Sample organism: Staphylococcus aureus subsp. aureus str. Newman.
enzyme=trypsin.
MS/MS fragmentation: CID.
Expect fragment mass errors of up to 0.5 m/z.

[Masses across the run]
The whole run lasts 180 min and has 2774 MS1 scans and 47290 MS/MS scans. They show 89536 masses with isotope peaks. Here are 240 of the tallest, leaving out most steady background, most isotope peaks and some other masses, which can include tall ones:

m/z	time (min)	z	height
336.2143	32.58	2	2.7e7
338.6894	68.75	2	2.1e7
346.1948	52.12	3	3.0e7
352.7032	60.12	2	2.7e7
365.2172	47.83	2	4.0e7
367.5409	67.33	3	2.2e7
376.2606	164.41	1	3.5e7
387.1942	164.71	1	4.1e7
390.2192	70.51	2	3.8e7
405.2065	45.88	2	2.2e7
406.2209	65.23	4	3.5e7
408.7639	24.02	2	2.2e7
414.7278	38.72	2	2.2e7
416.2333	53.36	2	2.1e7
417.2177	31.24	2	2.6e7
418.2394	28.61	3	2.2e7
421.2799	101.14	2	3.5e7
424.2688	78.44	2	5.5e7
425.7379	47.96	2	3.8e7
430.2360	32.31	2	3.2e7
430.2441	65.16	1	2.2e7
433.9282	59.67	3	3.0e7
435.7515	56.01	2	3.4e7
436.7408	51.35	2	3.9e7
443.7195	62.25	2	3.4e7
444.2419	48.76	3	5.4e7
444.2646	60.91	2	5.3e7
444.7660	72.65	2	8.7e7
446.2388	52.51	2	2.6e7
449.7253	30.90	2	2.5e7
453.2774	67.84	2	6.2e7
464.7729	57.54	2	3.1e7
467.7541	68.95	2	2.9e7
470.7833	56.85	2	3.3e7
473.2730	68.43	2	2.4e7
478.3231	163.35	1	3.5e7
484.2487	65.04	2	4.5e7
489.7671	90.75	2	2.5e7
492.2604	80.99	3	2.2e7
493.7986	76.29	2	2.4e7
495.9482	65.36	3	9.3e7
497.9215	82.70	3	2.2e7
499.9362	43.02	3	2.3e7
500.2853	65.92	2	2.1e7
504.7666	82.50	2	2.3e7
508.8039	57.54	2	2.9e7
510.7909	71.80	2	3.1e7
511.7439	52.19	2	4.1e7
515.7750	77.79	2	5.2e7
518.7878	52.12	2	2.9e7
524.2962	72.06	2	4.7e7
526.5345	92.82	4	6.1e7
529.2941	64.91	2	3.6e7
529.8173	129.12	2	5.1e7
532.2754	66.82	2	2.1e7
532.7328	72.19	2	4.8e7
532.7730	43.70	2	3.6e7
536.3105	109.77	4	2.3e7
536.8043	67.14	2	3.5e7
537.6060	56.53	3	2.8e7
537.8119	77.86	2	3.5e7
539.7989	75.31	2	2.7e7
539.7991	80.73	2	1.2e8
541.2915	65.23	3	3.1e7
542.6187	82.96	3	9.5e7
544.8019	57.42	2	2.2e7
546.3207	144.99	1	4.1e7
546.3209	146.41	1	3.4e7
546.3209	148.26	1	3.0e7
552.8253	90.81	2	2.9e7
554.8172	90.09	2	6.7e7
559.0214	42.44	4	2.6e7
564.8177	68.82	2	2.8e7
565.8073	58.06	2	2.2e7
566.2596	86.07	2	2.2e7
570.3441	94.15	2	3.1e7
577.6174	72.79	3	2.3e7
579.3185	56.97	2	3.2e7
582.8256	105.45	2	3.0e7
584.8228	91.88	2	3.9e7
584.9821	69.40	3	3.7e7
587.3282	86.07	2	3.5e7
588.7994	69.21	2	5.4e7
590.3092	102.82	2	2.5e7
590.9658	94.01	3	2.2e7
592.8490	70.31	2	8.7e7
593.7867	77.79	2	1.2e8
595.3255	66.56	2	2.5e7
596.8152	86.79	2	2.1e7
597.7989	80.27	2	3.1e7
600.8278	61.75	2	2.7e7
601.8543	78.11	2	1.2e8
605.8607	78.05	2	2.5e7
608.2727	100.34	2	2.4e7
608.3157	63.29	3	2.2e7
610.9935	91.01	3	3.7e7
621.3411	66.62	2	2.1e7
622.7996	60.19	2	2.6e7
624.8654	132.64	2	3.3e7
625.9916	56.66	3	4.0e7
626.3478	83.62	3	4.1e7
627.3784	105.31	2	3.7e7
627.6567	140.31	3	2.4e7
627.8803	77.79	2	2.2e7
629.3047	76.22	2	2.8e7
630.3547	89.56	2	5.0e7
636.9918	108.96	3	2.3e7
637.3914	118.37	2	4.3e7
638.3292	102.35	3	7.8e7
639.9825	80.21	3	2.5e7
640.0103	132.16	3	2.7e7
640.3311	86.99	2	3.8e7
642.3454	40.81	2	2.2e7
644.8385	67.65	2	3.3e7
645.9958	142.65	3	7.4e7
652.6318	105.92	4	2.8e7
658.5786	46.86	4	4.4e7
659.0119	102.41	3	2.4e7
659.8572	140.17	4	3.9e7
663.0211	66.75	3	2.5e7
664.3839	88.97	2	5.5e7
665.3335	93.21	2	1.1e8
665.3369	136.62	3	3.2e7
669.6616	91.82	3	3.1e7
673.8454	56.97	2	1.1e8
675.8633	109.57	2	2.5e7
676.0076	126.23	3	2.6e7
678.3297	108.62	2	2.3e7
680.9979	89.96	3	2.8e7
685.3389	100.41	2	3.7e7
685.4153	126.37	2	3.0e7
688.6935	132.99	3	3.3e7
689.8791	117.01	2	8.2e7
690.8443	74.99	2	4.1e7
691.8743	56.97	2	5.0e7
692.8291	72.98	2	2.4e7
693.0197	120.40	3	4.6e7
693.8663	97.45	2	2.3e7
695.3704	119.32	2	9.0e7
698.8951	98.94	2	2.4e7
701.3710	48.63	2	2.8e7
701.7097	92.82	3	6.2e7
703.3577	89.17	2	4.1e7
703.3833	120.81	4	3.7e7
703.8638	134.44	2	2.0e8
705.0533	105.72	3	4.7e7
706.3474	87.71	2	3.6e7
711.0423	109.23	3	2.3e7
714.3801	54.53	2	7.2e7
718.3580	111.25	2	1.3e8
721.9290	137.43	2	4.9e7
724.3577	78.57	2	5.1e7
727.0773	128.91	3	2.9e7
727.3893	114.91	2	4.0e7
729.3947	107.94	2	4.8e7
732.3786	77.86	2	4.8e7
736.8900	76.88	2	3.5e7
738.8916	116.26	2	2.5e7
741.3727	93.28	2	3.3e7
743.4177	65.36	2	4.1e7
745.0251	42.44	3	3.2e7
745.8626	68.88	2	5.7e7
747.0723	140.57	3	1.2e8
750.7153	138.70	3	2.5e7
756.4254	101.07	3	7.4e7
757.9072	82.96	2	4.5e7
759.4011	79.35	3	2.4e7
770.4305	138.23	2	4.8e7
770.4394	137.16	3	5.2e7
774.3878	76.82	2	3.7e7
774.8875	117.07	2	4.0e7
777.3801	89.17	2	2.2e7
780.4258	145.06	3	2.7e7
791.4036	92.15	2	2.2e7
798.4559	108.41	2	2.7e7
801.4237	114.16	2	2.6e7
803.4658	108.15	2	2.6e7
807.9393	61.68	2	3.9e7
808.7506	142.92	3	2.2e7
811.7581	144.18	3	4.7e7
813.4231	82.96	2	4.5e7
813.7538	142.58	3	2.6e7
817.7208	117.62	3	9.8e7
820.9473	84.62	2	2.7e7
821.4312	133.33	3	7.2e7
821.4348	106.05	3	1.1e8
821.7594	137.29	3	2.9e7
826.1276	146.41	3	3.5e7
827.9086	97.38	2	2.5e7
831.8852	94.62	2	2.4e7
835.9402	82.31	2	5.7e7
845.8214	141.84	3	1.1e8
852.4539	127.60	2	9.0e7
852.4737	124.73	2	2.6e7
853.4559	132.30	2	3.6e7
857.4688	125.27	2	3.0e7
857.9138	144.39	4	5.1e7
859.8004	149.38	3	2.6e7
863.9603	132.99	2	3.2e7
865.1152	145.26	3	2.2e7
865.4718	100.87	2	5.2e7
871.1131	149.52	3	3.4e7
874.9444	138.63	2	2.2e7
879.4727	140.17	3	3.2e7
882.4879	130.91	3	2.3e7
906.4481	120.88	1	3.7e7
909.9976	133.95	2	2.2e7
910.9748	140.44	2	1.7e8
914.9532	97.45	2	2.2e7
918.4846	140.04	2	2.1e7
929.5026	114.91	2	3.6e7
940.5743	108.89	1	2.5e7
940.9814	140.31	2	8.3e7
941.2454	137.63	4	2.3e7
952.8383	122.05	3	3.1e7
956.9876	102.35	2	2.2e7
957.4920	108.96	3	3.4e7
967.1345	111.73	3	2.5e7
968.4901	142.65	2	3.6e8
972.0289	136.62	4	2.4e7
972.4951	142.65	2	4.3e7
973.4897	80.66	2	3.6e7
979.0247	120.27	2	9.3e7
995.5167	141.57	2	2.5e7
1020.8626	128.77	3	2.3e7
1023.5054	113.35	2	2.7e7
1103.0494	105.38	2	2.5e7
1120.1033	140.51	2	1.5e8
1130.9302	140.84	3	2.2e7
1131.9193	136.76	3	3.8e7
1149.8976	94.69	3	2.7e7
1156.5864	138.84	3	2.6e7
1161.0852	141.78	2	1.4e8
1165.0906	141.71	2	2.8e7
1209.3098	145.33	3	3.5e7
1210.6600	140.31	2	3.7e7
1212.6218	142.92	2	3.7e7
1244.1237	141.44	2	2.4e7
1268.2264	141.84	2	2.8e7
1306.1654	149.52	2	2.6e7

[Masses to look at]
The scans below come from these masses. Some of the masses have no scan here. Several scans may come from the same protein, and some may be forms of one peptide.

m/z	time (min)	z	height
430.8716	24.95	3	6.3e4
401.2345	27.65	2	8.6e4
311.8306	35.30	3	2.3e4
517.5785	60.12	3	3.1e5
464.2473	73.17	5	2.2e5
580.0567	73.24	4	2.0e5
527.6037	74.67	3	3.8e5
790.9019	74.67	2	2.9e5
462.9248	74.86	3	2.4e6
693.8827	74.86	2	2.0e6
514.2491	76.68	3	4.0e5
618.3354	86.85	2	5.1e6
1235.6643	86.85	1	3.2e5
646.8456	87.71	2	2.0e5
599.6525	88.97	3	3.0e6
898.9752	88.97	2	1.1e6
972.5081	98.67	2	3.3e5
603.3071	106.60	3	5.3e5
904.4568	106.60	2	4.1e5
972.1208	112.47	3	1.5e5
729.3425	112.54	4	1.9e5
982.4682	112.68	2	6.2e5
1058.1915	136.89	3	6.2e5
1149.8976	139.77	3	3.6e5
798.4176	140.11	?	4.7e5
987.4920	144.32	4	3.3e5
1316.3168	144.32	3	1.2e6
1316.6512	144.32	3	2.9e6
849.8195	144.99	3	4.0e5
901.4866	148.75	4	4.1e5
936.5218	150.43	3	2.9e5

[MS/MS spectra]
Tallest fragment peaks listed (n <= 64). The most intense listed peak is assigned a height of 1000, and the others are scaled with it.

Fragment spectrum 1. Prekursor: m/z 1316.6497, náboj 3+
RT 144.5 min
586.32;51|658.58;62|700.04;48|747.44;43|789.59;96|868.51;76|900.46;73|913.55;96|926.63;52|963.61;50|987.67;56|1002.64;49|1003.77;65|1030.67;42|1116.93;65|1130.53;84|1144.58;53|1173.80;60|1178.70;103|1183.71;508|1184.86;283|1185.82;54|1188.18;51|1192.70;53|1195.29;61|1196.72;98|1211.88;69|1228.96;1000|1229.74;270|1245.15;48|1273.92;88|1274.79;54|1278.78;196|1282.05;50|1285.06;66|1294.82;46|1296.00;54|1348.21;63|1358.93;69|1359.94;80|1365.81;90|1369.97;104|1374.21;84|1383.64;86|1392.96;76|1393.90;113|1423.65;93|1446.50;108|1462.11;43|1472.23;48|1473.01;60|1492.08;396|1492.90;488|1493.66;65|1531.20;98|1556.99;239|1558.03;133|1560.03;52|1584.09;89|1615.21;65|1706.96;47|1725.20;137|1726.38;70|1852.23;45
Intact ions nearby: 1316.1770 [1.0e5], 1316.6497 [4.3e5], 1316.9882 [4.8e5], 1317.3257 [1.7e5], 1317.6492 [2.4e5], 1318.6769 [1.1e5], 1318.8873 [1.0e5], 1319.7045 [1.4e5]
Shortlist:
- GNDVLGILC(+57.02)HVDVVPAGDGWDSN(+0.98)PFEPVVTEDAIIAR (confidence 0.45)
- GNDVLGILC(+57.02)HVDVVPAGDGWDSNPFEPVVTEDAIIAR via the M+1 peak (confidence 0.35)
The extra dalton could be deamidation or an isotope peak.
Ion assignments, assuming the first: 658.58 [y6] | 987.67 [y9] | 1030.67 [y18^2] | 1116.93 [y20^2] | 1130.53 [b22-H2O^2 or b22-NH3^2] | 1178.70 [b11] | 1183.71 [y11] | 1184.86 [y11 isotope] | 1196.72 [b23^2] | 1228.96 [y23^2] | 1245.15 [b24^2] | 1278.78 [y24^2] | 1294.82 [y12-H2O] | 1374.21 [b26-H2O^2] | 1392.96 [b13] | 1492.08 [b14] | 1531.20 [b29^2] | 1556.99 [y14] | 1558.03 [y14 isotope] | 1584.09 [y29^2] | 1725.20 [y32^2] | 1852.23 [b35^2]

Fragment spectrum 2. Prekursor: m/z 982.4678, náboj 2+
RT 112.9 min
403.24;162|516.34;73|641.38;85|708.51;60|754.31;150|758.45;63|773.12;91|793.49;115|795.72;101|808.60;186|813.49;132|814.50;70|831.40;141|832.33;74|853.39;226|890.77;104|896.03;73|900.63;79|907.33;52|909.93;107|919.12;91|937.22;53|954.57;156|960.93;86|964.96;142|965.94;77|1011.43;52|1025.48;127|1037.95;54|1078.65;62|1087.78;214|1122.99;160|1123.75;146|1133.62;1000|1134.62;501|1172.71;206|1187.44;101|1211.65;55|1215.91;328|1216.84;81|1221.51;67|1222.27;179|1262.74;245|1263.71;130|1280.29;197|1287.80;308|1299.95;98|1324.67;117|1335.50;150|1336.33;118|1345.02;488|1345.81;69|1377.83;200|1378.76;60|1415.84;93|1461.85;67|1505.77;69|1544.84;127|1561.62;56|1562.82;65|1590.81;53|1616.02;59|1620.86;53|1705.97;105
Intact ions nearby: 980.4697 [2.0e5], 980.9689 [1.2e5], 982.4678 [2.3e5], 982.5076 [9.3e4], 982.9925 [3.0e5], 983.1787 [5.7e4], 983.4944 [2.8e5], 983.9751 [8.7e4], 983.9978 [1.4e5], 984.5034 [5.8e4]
Shortlist:
- LTEDQDEPDYELITFK(+8.01) (confidence 0.99)
Ion assignments: 403.24 [y3] | 516.34 [y4] | 758.45 [y6] | 813.49 [b7-H2O] | 831.40 [b7] | 832.33 [b7 isotope] | 1025.48 [b9-H2O] | 1133.62 [y9] | 1134.62 [y9 isotope] | 1262.74 [y10] | 1263.71 [y10 isotope] | 1335.50 [b11] | 1336.33 [b11 isotope] | 1377.83 [y11] | 1378.76 [y11 isotope] | 1505.77 [y12] | 1544.84 [b13-NH3] | 1561.62 [b13] | 1620.86 [y13]

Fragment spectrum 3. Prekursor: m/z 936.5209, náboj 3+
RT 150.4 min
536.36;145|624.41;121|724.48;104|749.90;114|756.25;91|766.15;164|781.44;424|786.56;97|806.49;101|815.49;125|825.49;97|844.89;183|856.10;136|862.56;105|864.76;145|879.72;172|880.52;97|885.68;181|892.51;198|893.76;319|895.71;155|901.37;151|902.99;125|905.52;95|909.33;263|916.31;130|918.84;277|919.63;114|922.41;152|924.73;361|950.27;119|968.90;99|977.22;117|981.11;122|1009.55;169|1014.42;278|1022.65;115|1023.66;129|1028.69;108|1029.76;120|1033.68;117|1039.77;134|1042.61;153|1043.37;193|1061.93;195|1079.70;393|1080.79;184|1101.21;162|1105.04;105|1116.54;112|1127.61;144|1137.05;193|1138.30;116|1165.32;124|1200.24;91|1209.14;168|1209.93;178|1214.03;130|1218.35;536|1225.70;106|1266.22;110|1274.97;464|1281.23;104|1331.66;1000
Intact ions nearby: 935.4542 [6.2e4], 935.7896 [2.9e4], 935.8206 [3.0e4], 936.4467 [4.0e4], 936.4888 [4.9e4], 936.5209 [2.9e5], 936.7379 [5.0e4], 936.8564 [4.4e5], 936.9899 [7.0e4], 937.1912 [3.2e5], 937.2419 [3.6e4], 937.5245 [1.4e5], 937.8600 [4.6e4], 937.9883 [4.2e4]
Shortlist:
- ALDKDIVGSIEFLEVVGLQGSTYLLK (confidence 0.90)
Ion assignments: 536.36 [y4] | 724.48 [y6] | 766.15 [b14^2] | 781.44 [y7] | 815.49 [b15^2] | 892.51 [y8-NH3] | 893.76 [b17^2] | 909.33 [y8] | 950.27 [b18^2] | 1022.65 [y9] | 1042.61 [b20^2] | 1079.70 [y10] | 1080.79 [y10 isotope] | 1218.35 [b23^2] | 1274.97 [b24^2] | 1331.66 [b25^2]

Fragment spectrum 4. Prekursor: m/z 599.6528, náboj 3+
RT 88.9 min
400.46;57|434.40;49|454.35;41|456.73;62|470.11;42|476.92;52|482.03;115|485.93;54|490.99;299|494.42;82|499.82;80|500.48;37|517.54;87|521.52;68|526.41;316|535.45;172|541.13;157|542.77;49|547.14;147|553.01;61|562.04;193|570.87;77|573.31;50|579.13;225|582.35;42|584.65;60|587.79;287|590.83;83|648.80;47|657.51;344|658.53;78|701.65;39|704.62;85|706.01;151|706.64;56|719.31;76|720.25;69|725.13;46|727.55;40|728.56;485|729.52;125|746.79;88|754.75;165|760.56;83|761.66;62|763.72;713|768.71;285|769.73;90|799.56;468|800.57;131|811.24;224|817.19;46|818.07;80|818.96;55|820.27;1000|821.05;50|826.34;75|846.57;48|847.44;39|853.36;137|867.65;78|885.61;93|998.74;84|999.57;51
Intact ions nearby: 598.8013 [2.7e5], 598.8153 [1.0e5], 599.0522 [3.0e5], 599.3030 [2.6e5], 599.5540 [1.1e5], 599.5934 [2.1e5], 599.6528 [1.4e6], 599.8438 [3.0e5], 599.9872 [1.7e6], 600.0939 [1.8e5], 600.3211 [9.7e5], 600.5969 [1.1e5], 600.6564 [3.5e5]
Shortlist:
- GTLDDKGPTIAAYYAIK (confidence 0.99)
Ion assignments: 490.99 [b10-H2O^2] | 494.42 [y4] | 499.82 [b10^2] | 526.41 [b11-H2O^2] | 535.45 [b11^2] | 547.14 [y10-H2O^2 or y15^3] | 562.04 [b12-H2O^2] | 584.65 [y11^2] | 657.51 [y5] | 658.53 [y5 isotope] | 706.01 [y13^2] | 728.56 [y6] | 729.52 [y6 isotope] | 760.56 [b15-H2O^2] | 763.72 [y14^2] | 799.56 [y7] | 800.57 [y7 isotope] | 811.24 [y15-H2O^2] | 820.27 [y15^2] | 885.61 [b9] | 998.74 [b10] | 999.57 [b10 isotope]

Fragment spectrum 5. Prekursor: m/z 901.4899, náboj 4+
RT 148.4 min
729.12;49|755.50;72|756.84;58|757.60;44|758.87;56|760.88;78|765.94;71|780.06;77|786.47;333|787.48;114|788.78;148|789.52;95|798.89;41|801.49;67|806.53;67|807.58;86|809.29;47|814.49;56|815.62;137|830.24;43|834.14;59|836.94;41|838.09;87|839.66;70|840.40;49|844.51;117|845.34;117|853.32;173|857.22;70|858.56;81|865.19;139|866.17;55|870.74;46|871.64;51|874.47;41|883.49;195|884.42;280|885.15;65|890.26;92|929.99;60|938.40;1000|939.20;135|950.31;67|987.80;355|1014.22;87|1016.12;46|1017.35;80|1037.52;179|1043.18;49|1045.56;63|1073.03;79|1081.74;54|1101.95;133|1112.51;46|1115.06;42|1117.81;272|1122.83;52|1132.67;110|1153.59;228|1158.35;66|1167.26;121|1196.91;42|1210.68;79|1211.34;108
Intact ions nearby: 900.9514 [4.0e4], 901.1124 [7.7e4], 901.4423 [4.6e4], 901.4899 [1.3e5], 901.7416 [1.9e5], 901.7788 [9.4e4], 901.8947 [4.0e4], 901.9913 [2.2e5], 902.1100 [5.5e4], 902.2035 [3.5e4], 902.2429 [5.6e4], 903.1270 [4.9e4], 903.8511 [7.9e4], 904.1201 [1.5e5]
Shortlist:
- ALDKDIVGSIEFLEVVGLQGSTYLLKGPNGENVK (confidence 0.90)
Ion assignments: 755.50 [b7] | 814.49 [y8] | 815.62 [b15^2 or y23-H2O^3] | 865.19 [b16^2] | 938.40 [y18^2] | 987.80 [y19^2] | 1014.22 [b19^2] | 1037.52 [y10-H2O or y20^2] | 1101.95 [y21^2 or y31^3]

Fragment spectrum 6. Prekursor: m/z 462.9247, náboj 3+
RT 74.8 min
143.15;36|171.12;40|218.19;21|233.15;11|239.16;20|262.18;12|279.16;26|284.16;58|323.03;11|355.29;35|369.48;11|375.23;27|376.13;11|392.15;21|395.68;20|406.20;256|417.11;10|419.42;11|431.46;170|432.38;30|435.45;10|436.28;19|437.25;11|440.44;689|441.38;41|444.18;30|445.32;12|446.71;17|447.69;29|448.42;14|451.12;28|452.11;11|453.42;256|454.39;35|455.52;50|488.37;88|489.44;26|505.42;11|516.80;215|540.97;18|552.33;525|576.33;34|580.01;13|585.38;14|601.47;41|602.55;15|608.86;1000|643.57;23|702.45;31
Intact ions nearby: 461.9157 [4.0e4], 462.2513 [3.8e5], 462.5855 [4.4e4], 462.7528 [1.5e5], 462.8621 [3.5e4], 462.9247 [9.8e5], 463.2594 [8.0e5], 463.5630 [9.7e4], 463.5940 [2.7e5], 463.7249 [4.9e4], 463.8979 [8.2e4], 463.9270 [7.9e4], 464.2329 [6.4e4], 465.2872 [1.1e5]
Shortlist:
- GLLAIESVRDDAK (confidence 0.99)
Ion assignments: 143.15 [a2] | 171.12 [b2] | 218.19 [y2] | 284.16 [b3] | 355.29 [b4] | 392.15 [b8^2] | 406.20 [y11^3] | 516.80 [y9^2] | 552.33 [y10^2] | 608.86 [y11^2]

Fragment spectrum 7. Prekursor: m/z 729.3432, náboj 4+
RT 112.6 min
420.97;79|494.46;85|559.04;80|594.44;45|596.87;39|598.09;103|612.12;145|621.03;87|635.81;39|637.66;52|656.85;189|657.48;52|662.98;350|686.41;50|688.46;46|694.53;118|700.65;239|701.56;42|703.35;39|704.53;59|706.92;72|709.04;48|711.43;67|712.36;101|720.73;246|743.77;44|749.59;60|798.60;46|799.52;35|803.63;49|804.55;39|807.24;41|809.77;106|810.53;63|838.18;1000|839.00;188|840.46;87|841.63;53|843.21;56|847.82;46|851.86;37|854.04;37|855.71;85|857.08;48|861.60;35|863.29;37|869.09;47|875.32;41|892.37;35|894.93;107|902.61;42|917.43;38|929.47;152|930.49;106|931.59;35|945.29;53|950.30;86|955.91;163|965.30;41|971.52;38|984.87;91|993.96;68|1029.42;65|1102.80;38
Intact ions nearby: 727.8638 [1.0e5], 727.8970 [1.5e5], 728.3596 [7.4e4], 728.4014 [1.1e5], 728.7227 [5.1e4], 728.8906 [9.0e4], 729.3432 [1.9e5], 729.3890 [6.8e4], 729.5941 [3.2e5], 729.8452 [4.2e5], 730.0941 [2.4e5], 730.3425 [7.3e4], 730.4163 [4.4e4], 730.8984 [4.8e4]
Shortlist:
- YFKTEEMPTLGFAPDAEFPC(+57.02)IHGEK (confidence 0.99)
Ion assignments: 494.46 [y8^2] | 621.03 [b10^2] | 662.98 [y18^3] | 700.65 [y12^2 or y19-H2O^3] | 809.77 [y14^2] | 838.18 [y15^2] | 840.46 [y7] | 841.63 [y7 isotope] | 929.47 [b7] | 930.49 [b7 isotope] | 955.91 [b17-NH3^2 or b17-H2O^2]

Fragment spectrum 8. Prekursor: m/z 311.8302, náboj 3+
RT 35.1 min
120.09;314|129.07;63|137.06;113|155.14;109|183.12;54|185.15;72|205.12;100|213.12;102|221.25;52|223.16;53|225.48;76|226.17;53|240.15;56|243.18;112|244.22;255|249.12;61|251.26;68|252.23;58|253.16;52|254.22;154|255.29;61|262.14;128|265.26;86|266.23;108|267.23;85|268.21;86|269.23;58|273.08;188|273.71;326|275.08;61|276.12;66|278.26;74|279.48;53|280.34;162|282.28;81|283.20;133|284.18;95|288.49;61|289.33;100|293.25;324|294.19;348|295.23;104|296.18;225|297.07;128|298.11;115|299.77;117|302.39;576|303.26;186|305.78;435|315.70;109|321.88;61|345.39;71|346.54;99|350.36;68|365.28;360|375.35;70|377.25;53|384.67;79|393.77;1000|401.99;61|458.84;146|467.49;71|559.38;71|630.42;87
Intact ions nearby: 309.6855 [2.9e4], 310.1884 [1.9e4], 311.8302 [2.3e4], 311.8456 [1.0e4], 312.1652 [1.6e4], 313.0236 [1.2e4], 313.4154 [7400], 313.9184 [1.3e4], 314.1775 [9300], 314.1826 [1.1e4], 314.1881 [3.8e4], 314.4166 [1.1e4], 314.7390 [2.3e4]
Shortlist:
- QNSETARK (confidence 0.90)
Ion assignments: 226.17 [b2-NH3] | 243.18 [b2] | 302.39 [a3 or y5^2] | 305.78 [precursor-H2O^3] | 346.54 [y6^2]

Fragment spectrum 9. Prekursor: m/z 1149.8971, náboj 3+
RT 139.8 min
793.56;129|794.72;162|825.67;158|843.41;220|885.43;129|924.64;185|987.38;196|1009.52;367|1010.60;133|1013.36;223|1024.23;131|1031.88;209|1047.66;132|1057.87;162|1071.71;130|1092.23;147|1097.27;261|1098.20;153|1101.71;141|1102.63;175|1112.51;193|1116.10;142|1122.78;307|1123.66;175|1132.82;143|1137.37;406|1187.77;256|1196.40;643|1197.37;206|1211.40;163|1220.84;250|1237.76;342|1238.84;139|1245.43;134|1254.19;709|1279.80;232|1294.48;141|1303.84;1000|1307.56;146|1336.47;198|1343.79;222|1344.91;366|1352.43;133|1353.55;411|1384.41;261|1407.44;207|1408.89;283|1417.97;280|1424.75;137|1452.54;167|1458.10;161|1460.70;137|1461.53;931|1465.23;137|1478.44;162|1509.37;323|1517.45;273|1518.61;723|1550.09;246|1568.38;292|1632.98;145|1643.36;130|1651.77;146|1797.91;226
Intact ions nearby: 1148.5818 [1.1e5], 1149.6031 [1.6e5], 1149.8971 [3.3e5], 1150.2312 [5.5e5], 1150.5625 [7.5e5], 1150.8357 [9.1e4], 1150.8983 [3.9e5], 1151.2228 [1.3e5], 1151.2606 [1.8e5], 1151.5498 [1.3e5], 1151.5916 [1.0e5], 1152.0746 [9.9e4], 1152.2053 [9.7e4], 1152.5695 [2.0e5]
Shortlist:
- LAETLSEVVDTPMHQVNC(+57.02)SVDLDTESLLGFK (confidence 0.90)
Ion assignments: 793.56 [y7] | 843.41 [b8] | 1009.52 [y9] | 1010.60 [y9 isotope] | 1013.36 [b18^2] | 1031.88 [y18^2] | 1047.66 [b19-H2O^2] | 1097.27 [y19^2 or b20-H2O^2] | 1112.51 [y30^3] | 1122.78 [y10] | 1123.66 [y10 isotope] | 1196.40 [y21^2] | 1211.40 [b22-H2O^2] | 1237.76 [y11] | 1238.84 [y11 isotope] | 1460.70 [y26^2] | 1517.45 [y27^2] | 1651.77 [b15 or b30^2]

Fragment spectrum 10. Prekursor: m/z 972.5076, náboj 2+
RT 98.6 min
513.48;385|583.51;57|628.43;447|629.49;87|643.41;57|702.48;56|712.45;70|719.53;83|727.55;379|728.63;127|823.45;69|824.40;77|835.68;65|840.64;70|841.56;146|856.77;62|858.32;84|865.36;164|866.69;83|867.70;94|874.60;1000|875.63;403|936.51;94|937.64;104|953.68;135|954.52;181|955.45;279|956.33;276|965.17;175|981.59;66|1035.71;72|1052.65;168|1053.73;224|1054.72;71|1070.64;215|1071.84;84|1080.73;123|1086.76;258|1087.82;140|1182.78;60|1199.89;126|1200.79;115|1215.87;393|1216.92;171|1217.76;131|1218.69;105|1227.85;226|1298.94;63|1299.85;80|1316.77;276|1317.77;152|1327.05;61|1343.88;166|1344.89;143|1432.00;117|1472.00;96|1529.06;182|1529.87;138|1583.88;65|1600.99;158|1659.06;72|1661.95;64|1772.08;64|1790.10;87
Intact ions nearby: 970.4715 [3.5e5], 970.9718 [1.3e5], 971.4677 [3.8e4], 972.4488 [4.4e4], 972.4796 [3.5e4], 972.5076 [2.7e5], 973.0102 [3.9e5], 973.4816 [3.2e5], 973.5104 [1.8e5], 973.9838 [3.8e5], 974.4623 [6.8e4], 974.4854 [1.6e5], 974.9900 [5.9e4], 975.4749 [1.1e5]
Shortlist:
- TNAEGQQEIVFVDGPVIK (confidence 0.99)
Ion assignments: 513.48 [y5] | 583.51 [b6-H2O] | 628.43 [y6] | 629.49 [y6 isotope] | 712.45 [b7-NH3] | 727.55 [y7] | 728.63 [y7 isotope] | 840.64 [b8-H2O] | 841.56 [b8-NH3] | 865.36 [y16^2] | 874.60 [y8] | 875.63 [y8 isotope] | 954.52 [b9-NH3] | 1052.65 [b10-H2O] | 1070.64 [b10] | 1086.76 [y10] | 1087.82 [y10 isotope] | 1215.87 [y11] | 1216.92 [y11 isotope] | 1299.85 [b12-NH3] | 1316.77 [b12] | 1317.77 [b12 isotope] | 1343.88 [y12] | 1344.89 [y12 isotope] | 1472.00 [y13] | 1529.06 [y14] | 1529.87 [y14 isotope]

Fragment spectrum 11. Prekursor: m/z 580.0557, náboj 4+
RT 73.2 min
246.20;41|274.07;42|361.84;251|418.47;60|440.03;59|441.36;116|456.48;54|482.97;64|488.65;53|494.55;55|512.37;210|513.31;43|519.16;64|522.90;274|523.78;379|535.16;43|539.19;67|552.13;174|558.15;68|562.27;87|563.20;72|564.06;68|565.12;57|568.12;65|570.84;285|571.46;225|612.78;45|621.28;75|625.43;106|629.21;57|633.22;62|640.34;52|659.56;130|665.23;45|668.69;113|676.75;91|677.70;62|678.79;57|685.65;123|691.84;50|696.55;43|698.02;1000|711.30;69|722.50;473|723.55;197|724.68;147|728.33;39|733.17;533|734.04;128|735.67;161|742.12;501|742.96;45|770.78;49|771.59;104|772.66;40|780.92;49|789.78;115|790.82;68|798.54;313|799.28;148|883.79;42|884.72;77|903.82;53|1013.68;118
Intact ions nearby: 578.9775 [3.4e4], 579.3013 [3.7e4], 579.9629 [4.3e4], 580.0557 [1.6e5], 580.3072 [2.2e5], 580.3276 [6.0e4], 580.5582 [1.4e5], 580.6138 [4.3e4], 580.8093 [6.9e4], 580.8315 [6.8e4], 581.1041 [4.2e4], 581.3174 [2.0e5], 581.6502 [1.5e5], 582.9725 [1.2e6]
Shortlist:
- IIGHNDKGELNGSFLPLAHER (confidence 0.99)
Ion assignments: 361.84 [y6^2] | 441.36 [y3] | 512.37 [y4] | 513.31 [y4 isotope] | 625.43 [y5] | 659.56 [b13-H2O^2] | 668.69 [b13^2 or y12-H2O^2] | 698.02 [y19^3] | 722.50 [y6] | 723.55 [y6 isotope] | 733.17 [b14-H2O^2 or y13-H2O^2] | 735.67 [y20^3] | 742.12 [y13^2 or b14^2] | 770.78 [y14^2] | 789.78 [b15-H2O^2] | 798.54 [b15^2]

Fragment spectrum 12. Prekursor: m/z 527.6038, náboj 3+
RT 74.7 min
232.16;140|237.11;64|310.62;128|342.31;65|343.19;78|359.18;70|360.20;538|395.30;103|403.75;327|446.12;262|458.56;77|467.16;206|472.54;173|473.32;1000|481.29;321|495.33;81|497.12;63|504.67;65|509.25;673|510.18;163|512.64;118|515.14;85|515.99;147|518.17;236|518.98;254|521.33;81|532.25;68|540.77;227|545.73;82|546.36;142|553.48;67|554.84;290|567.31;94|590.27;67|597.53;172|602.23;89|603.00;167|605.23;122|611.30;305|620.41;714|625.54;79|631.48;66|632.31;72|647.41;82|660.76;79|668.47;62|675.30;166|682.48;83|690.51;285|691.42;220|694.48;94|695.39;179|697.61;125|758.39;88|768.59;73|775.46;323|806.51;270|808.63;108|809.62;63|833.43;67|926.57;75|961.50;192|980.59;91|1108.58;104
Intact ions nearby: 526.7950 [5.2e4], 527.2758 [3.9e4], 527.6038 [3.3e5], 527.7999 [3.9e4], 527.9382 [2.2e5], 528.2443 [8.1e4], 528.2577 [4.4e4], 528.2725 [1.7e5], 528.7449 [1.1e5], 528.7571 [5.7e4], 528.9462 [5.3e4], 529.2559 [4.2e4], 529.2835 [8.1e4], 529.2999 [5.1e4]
Shortlist:
- AKFENGQWFIQGR (confidence 0.99)
Ion assignments: 232.16 [y2] | 237.11 [y4^2] | 342.31 [y3-H2O] | 343.19 [y3-NH3] | 360.20 [y3] | 403.75 [y6^2] | 473.32 [y4] | 481.29 [b8^2] | 553.48 [y9^2] | 554.84 [b9^2] | 590.27 [b5] | 611.30 [b10^2] | 620.41 [y5] | 647.41 [b6] | 675.30 [b11^2] | 682.48 [y11-H2O^2] | 758.39 [b7-NH3] | 775.46 [b7] | 806.51 [y6] | 961.50 [b8] | 1108.58 [b9]

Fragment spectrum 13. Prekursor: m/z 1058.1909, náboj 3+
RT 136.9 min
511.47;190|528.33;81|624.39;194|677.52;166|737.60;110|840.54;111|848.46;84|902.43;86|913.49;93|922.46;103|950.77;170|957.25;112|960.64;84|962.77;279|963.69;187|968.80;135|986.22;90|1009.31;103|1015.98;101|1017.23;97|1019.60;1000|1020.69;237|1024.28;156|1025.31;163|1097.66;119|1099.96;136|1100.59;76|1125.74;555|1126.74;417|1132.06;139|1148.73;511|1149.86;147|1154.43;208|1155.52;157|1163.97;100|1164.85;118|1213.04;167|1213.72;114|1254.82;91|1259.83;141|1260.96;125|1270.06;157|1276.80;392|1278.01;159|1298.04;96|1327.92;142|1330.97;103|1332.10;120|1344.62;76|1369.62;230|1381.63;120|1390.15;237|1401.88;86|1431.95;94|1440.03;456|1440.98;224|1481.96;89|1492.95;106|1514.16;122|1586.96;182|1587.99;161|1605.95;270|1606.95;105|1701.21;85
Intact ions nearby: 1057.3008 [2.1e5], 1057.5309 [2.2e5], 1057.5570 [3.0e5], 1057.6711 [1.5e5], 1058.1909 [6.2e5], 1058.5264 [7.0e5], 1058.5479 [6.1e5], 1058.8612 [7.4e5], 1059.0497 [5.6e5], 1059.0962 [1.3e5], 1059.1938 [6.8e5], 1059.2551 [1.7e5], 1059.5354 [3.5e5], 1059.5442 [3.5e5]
Shortlist:
- GITTFDLVQNKLTEDQDEPDYELITFK (confidence 0.99)
Ion assignments: 902.43 [b16^2] | 913.49 [y7] | 1099.96 [y18^2] | 1125.74 [y9] | 1126.74 [y9 isotope] | 1163.97 [y19^2] | 1213.04 [y20^2] | 1254.82 [y10] | 1270.06 [y21^2] | 1276.80 [b22^2] | 1369.62 [y11] | 1390.15 [b24^2] | 1440.03 [b25^2] | 1514.16 [b26^2]

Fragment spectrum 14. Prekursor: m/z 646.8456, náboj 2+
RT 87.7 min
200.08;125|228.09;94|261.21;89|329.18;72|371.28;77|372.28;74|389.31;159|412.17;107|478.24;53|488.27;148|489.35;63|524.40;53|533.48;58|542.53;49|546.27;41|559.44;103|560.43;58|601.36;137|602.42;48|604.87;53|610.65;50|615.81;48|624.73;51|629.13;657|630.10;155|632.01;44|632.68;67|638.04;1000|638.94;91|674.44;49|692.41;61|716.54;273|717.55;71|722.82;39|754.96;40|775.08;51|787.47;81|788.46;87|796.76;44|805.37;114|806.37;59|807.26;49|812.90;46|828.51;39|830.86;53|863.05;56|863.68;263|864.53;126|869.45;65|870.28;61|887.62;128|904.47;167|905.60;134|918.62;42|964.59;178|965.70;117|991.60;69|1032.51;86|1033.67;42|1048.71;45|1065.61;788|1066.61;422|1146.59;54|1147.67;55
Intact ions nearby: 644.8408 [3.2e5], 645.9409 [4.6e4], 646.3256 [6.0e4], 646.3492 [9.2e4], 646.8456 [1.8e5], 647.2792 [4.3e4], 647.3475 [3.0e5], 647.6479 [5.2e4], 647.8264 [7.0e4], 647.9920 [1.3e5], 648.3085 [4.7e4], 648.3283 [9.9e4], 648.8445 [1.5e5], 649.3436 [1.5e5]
Shortlist:
- (+57.02)-GITTFDLVQNK (confidence 0.55)
Ion assignments: 200.08 [a2] | 228.09 [b2] | 261.21 [y2] | 329.18 [b3] | 371.28 [y3-H2O] | 389.31 [y3] | 412.17 [b4-H2O] | 488.27 [y4] | 489.35 [y4 isotope] | 533.48 [y9^2] | 559.44 [b5-H2O] | 601.36 [y5] | 602.42 [y5 isotope] | 638.04 [precursor-H2O^2] | 674.44 [b6-H2O] | 692.41 [b6] | 716.54 [y6] | 717.55 [y6 isotope] | 787.47 [b7-H2O] | 805.37 [b7] | 806.37 [b7 isotope] | 863.68 [y7] | 864.53 [y7 isotope] | 904.47 [b8] | 964.59 [y8] | 965.70 [y8 isotope] | 1032.51 [b9] | 1033.67 [b9 isotope] | 1065.61 [y9] | 1066.61 [y9 isotope] | 1146.59 [b10]

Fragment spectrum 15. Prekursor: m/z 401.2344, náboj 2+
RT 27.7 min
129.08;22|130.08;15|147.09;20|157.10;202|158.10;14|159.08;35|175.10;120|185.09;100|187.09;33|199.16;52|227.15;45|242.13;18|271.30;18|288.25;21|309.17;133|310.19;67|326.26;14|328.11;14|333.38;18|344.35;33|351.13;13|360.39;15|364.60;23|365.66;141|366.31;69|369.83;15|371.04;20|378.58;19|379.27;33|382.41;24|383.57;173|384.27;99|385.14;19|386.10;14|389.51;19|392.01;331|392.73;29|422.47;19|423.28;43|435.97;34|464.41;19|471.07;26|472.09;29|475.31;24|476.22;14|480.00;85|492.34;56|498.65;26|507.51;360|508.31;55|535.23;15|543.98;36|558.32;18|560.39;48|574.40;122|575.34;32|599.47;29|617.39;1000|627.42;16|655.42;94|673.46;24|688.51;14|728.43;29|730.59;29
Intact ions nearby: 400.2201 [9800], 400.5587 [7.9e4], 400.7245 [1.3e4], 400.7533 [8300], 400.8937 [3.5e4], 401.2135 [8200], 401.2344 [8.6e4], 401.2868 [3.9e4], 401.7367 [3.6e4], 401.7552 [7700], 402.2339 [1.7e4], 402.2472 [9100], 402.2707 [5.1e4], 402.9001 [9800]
Shortlist:
- AIGHLYK (confidence 0.99)
Ion assignments: 129.08 [y1-H2O] | 157.10 [a2] | 185.09 [b2] | 309.17 [y5^2] | 310.19 [y2] | 365.66 [y6^2] | 379.27 [b4] | 392.01 [precursor-H2O^2] | 423.28 [y3] | 492.34 [b5] | 560.39 [y4] | 617.39 [y5] | 655.42 [b6] | 730.59 [y6]

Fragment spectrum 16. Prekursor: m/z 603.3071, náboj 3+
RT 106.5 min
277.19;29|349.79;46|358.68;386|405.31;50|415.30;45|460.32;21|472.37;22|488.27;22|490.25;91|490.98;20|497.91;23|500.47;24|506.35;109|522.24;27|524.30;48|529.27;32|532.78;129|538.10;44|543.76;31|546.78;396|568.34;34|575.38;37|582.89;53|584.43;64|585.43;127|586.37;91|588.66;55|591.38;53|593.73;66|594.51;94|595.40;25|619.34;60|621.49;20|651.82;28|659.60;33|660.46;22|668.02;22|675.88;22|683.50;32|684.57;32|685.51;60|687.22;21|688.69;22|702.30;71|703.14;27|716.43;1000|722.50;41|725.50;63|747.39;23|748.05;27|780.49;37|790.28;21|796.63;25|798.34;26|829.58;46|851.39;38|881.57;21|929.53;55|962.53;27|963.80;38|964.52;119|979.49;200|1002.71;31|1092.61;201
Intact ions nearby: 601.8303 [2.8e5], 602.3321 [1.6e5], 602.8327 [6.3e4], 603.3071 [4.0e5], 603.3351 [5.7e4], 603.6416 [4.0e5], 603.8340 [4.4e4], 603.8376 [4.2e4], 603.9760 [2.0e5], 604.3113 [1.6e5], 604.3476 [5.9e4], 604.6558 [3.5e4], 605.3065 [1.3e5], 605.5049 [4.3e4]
Shortlist:
- KFEWMEQLPLTSNGK (confidence 0.99)
Ion assignments: 358.68 [y7^2] | 415.30 [y8^2] | 490.25 [b7^2] | 506.35 [y5] | 546.78 [b8^2] | 591.38 [b4] | 619.34 [y6] | 716.43 [y7] | 722.50 [b5] | 829.58 [y8] | 851.39 [b6] | 979.49 [b7] | 1092.61 [b8]

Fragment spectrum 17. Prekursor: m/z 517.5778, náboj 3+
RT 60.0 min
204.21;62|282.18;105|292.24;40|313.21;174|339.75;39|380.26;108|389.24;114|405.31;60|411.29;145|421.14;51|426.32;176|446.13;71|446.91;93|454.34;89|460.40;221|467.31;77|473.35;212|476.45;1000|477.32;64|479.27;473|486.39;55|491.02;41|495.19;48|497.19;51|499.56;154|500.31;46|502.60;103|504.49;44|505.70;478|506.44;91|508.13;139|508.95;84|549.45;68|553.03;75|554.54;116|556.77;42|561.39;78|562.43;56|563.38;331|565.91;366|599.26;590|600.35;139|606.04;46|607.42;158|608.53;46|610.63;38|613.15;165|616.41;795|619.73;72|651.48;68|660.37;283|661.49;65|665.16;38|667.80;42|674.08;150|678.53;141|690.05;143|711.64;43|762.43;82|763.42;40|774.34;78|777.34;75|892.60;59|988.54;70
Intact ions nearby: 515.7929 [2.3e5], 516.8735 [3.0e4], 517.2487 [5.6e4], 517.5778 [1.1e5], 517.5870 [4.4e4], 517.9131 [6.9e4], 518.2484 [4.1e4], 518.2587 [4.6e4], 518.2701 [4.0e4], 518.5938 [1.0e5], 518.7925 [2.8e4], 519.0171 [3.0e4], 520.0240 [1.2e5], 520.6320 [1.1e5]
Shortlist:
- DGFTTHDVDHIAGR(+10.01) (confidence 0.99)
Ion assignments: 282.18 [y5^2] | 313.21 [y3] | 339.75 [y6^2] | 380.26 [y7-H2O^2] | 389.24 [y7^2] | 411.29 [y11^3] | 421.14 [b4] | 426.32 [y4] | 446.91 [y8^2] | 460.40 [y12^3] | 479.27 [y13^3] | 506.44 [y9-H2O^2] | 554.54 [b10-H2O^2] | 563.38 [y5] | 565.91 [y10^2] | 607.42 [y11-H2O^2] | 616.41 [y11^2] | 619.73 [b11^2] | 660.37 [y6-H2O] | 661.49 [y6-H2O isotope] | 678.53 [y6] | 690.05 [y12^2] | 774.34 [b7] | 777.34 [y7] | 892.60 [y8] | 988.54 [b9]

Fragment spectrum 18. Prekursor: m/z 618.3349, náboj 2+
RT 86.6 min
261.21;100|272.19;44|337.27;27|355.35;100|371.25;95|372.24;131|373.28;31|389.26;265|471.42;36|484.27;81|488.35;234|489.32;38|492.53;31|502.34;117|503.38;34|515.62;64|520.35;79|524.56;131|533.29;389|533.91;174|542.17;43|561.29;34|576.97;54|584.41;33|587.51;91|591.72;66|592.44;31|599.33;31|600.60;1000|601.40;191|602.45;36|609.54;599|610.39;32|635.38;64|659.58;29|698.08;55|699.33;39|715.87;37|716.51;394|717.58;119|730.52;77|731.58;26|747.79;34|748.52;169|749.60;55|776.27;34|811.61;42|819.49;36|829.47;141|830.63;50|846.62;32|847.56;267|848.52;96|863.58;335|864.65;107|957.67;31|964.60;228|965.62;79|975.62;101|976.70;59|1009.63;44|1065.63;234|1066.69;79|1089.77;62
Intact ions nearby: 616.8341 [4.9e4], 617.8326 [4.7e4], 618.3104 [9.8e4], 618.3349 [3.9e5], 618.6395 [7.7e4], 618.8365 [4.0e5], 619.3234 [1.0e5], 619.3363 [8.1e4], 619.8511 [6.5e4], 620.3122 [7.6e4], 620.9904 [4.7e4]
Shortlist:
- GITTFDLVQNK (confidence 0.99)
Ion assignments: 261.21 [y2] | 272.19 [b3] | 355.35 [b4-H2O] | 371.25 [y3-H2O] | 372.24 [y3-NH3] | 373.28 [b4] | 389.26 [y3] | 471.42 [y4-NH3] | 488.35 [y4] | 489.32 [y4 isotope] | 502.34 [b5-H2O] | 503.38 [b5-H2O isotope] | 520.35 [b5] | 524.56 [y9-H2O^2] | 533.29 [y9^2] | 584.41 [y5-NH3] | 601.40 [y5] | 602.45 [y5 isotope] | 609.54 [precursor-H2O^2] | 635.38 [b6] | 716.51 [y6] | 717.58 [y6 isotope] | 730.52 [b7-H2O] | 731.58 [b7-H2O isotope] | 748.52 [b7] | 749.60 [b7 isotope] | 829.47 [b8-H2O] | 830.63 [b8-H2O isotope] | 846.62 [y7-NH3] | 847.56 [b8] | 848.52 [b8 isotope] | 863.58 [y7] | 864.65 [y7 isotope] | 957.67 [b9-H2O] | 964.60 [y8] | 965.62 [y8 isotope] | 975.62 [b9] | 976.70 [b9 isotope] | 1065.63 [y9] | 1066.69 [y9 isotope] | 1089.77 [b10]

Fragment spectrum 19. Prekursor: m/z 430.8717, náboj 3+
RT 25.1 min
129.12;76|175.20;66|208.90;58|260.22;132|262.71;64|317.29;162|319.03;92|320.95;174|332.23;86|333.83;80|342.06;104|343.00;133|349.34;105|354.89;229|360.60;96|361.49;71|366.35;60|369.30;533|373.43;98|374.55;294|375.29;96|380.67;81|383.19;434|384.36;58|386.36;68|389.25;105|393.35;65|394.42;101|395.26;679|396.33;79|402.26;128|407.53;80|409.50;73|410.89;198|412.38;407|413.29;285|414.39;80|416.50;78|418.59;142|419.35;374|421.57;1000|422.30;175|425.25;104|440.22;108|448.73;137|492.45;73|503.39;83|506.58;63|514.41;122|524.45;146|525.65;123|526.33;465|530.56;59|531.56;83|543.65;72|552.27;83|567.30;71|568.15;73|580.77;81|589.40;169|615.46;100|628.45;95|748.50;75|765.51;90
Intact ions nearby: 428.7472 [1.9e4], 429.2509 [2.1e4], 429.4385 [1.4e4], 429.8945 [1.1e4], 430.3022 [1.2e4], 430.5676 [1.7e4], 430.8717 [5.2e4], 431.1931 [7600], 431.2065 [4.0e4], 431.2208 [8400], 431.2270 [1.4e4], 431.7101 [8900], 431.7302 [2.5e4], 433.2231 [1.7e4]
Shortlist:
- IDRENHMYGR (confidence 0.99)
Ion assignments: 175.20 [y1] | 332.23 [y5^2] | 383.19 [b6^2] | 389.25 [y6^2] | 395.26 [y3] | 396.33 [y3 isotope] | 425.25 [precursor-H2O^3] | 448.73 [b7^2] | 514.41 [b4] | 526.33 [y4] | 530.56 [b8^2] | 589.40 [y9^2] | 628.45 [b5] | 765.51 [b6]

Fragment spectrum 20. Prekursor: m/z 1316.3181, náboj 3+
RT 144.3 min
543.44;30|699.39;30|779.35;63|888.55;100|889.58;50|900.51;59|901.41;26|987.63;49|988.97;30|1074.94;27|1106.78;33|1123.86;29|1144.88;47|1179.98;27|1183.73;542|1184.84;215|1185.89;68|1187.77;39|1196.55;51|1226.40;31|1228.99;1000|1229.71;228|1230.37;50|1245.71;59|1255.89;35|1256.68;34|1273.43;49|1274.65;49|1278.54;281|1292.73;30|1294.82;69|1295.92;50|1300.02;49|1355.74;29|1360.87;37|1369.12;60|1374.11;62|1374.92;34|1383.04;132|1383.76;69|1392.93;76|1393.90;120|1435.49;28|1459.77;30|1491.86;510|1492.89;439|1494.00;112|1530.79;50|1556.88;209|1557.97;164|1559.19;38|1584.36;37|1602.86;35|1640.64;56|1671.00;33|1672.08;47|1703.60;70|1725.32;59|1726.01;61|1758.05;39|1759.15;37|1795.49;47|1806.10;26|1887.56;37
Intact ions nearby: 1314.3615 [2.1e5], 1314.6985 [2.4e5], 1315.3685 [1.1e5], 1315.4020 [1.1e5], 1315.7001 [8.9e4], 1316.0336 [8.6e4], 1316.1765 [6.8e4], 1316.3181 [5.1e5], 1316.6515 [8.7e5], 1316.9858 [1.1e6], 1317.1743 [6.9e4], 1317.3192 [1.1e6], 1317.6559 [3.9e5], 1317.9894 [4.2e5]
Shortlist:
- GNDVLGILC(+57.02)HVDVVPAGDGWDSNPFEPVVTEDAIIAR (confidence 0.90)
Ion assignments: 543.44 [y5] | 888.55 [y8] | 889.58 [y8 isotope] | 987.63 [y9] | 1183.73 [y11] | 1184.84 [y11 isotope] | 1228.99 [y23^2] | 1278.54 [y24^2] | 1294.82 [y12-H2O] | 1295.92 [y12-H2O isotope] | 1383.04 [b26^2] | 1459.77 [y13] | 1491.86 [b14] | 1492.89 [b14 isotope] | 1556.88 [y14] | 1557.97 [y14 isotope] | 1671.00 [y15] | 1758.05 [y16] | 1759.15 [y16 isotope]

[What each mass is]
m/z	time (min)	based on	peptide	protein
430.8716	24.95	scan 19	IDRENHMYGR	cvfB
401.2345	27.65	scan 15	AIGHLYK	cvfB
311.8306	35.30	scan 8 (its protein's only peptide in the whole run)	QNSETARK	Uncharacterized protein (A0A0H3KG93) (rests on one peptide)
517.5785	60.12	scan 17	DGFTTHDVDHIAGR(+10.01)	SAV1751
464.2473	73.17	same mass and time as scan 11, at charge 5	IIGHNDKGELNGSFLPLAHER	cvfB
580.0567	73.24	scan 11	IIGHNDKGELNGSFLPLAHER	cvfB
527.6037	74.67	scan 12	AKFENGQWFIQGR	dltA
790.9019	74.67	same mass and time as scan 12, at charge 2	AKFENGQWFIQGR	dltA
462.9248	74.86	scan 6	GLLAIESVRDDAK	SAV1751
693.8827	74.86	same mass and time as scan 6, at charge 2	GLLAIESVRDDAK	SAV1751
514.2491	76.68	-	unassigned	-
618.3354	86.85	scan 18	GITTFDLVQNK	SAV1751
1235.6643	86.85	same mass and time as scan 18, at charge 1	GITTFDLVQNK	SAV1751
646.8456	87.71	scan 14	(+57.02)-GITTFDLVQNK (uncertain)	SAV1751, if the peptide is right
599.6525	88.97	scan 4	GTLDDKGPTIAAYYAIK	SAV1751
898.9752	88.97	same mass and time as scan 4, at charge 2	GTLDDKGPTIAAYYAIK	SAV1751
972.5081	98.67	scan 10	TNAEGQQEIVFVDGPVIK	SAV1409
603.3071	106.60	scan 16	KFEWMEQLPLTSNGK	dltA
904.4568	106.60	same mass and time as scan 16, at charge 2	KFEWMEQLPLTSNGK	dltA
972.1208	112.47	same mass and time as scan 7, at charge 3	YFKTEEMPTLGFAPDAEFPC(+57.02)IHGEK	SAV1751
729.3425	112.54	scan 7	YFKTEEMPTLGFAPDAEFPC(+57.02)IHGEK	SAV1751
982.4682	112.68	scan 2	LTEDQDEPDYELITFK(+8.01)	SAV1751
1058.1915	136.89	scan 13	GITTFDLVQNKLTEDQDEPDYELITFK	SAV1751
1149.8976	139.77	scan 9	LAETLSEVVDTPMHQVNC(+57.02)SVDLDTESLLGFK	SAV1409
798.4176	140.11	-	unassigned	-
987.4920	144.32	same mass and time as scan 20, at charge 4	GNDVLGILC(+57.02)HVDVVPAGDGWDSNPFEPVVTEDAIIAR	SAV1751
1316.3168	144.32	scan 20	GNDVLGILC(+57.02)HVDVVPAGDGWDSNPFEPVVTEDAIIAR	SAV1751
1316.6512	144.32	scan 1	GNDVLGILC(+57.02)HVDVVPAGDGWDSN(+0.98)PFEPVVTEDAIIAR (only a guess)	SAV1751, if the peptide is right
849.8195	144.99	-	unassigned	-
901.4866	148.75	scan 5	ALDKDIVGSIEFLEVVGLQGSTYLLKGPNGENVK	cvfB
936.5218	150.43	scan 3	ALDKDIVGSIEFLEVVGLQGSTYLLK	cvfB

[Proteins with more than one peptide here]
- Scans 2, 4, 6, 7, 13, 17, 18 and 20: 8 peptides of Putative dipeptidase SAV1751 (SAV1751, Q7A2R1). These scans cover residues 19-31, 56-69, 75-128 and 159-210 of its 469 residues. Scans 1 and 14 may belong here too.
- Scans 3, 5, 11, 15 and 19: 5 peptides of Conserved virulence factor B (cvfB, Q99U93). These scans cover residues 2-35, 129-138, 205-225 and 269-275 of its 300 residues.
- Scans 9 and 10: 2 peptides of Uncharacterized protein SAV1409 (SAV1409, Q99U78). These scans cover residues 40-70 and 74-91 of its 263 residues.
- Scans 12 and 16: 2 peptides of D-alanine--D-alanyl carrier protein ligase (dltA, A6QFE3). These scans cover residues 367-379 and 459-473 of its 485 residues.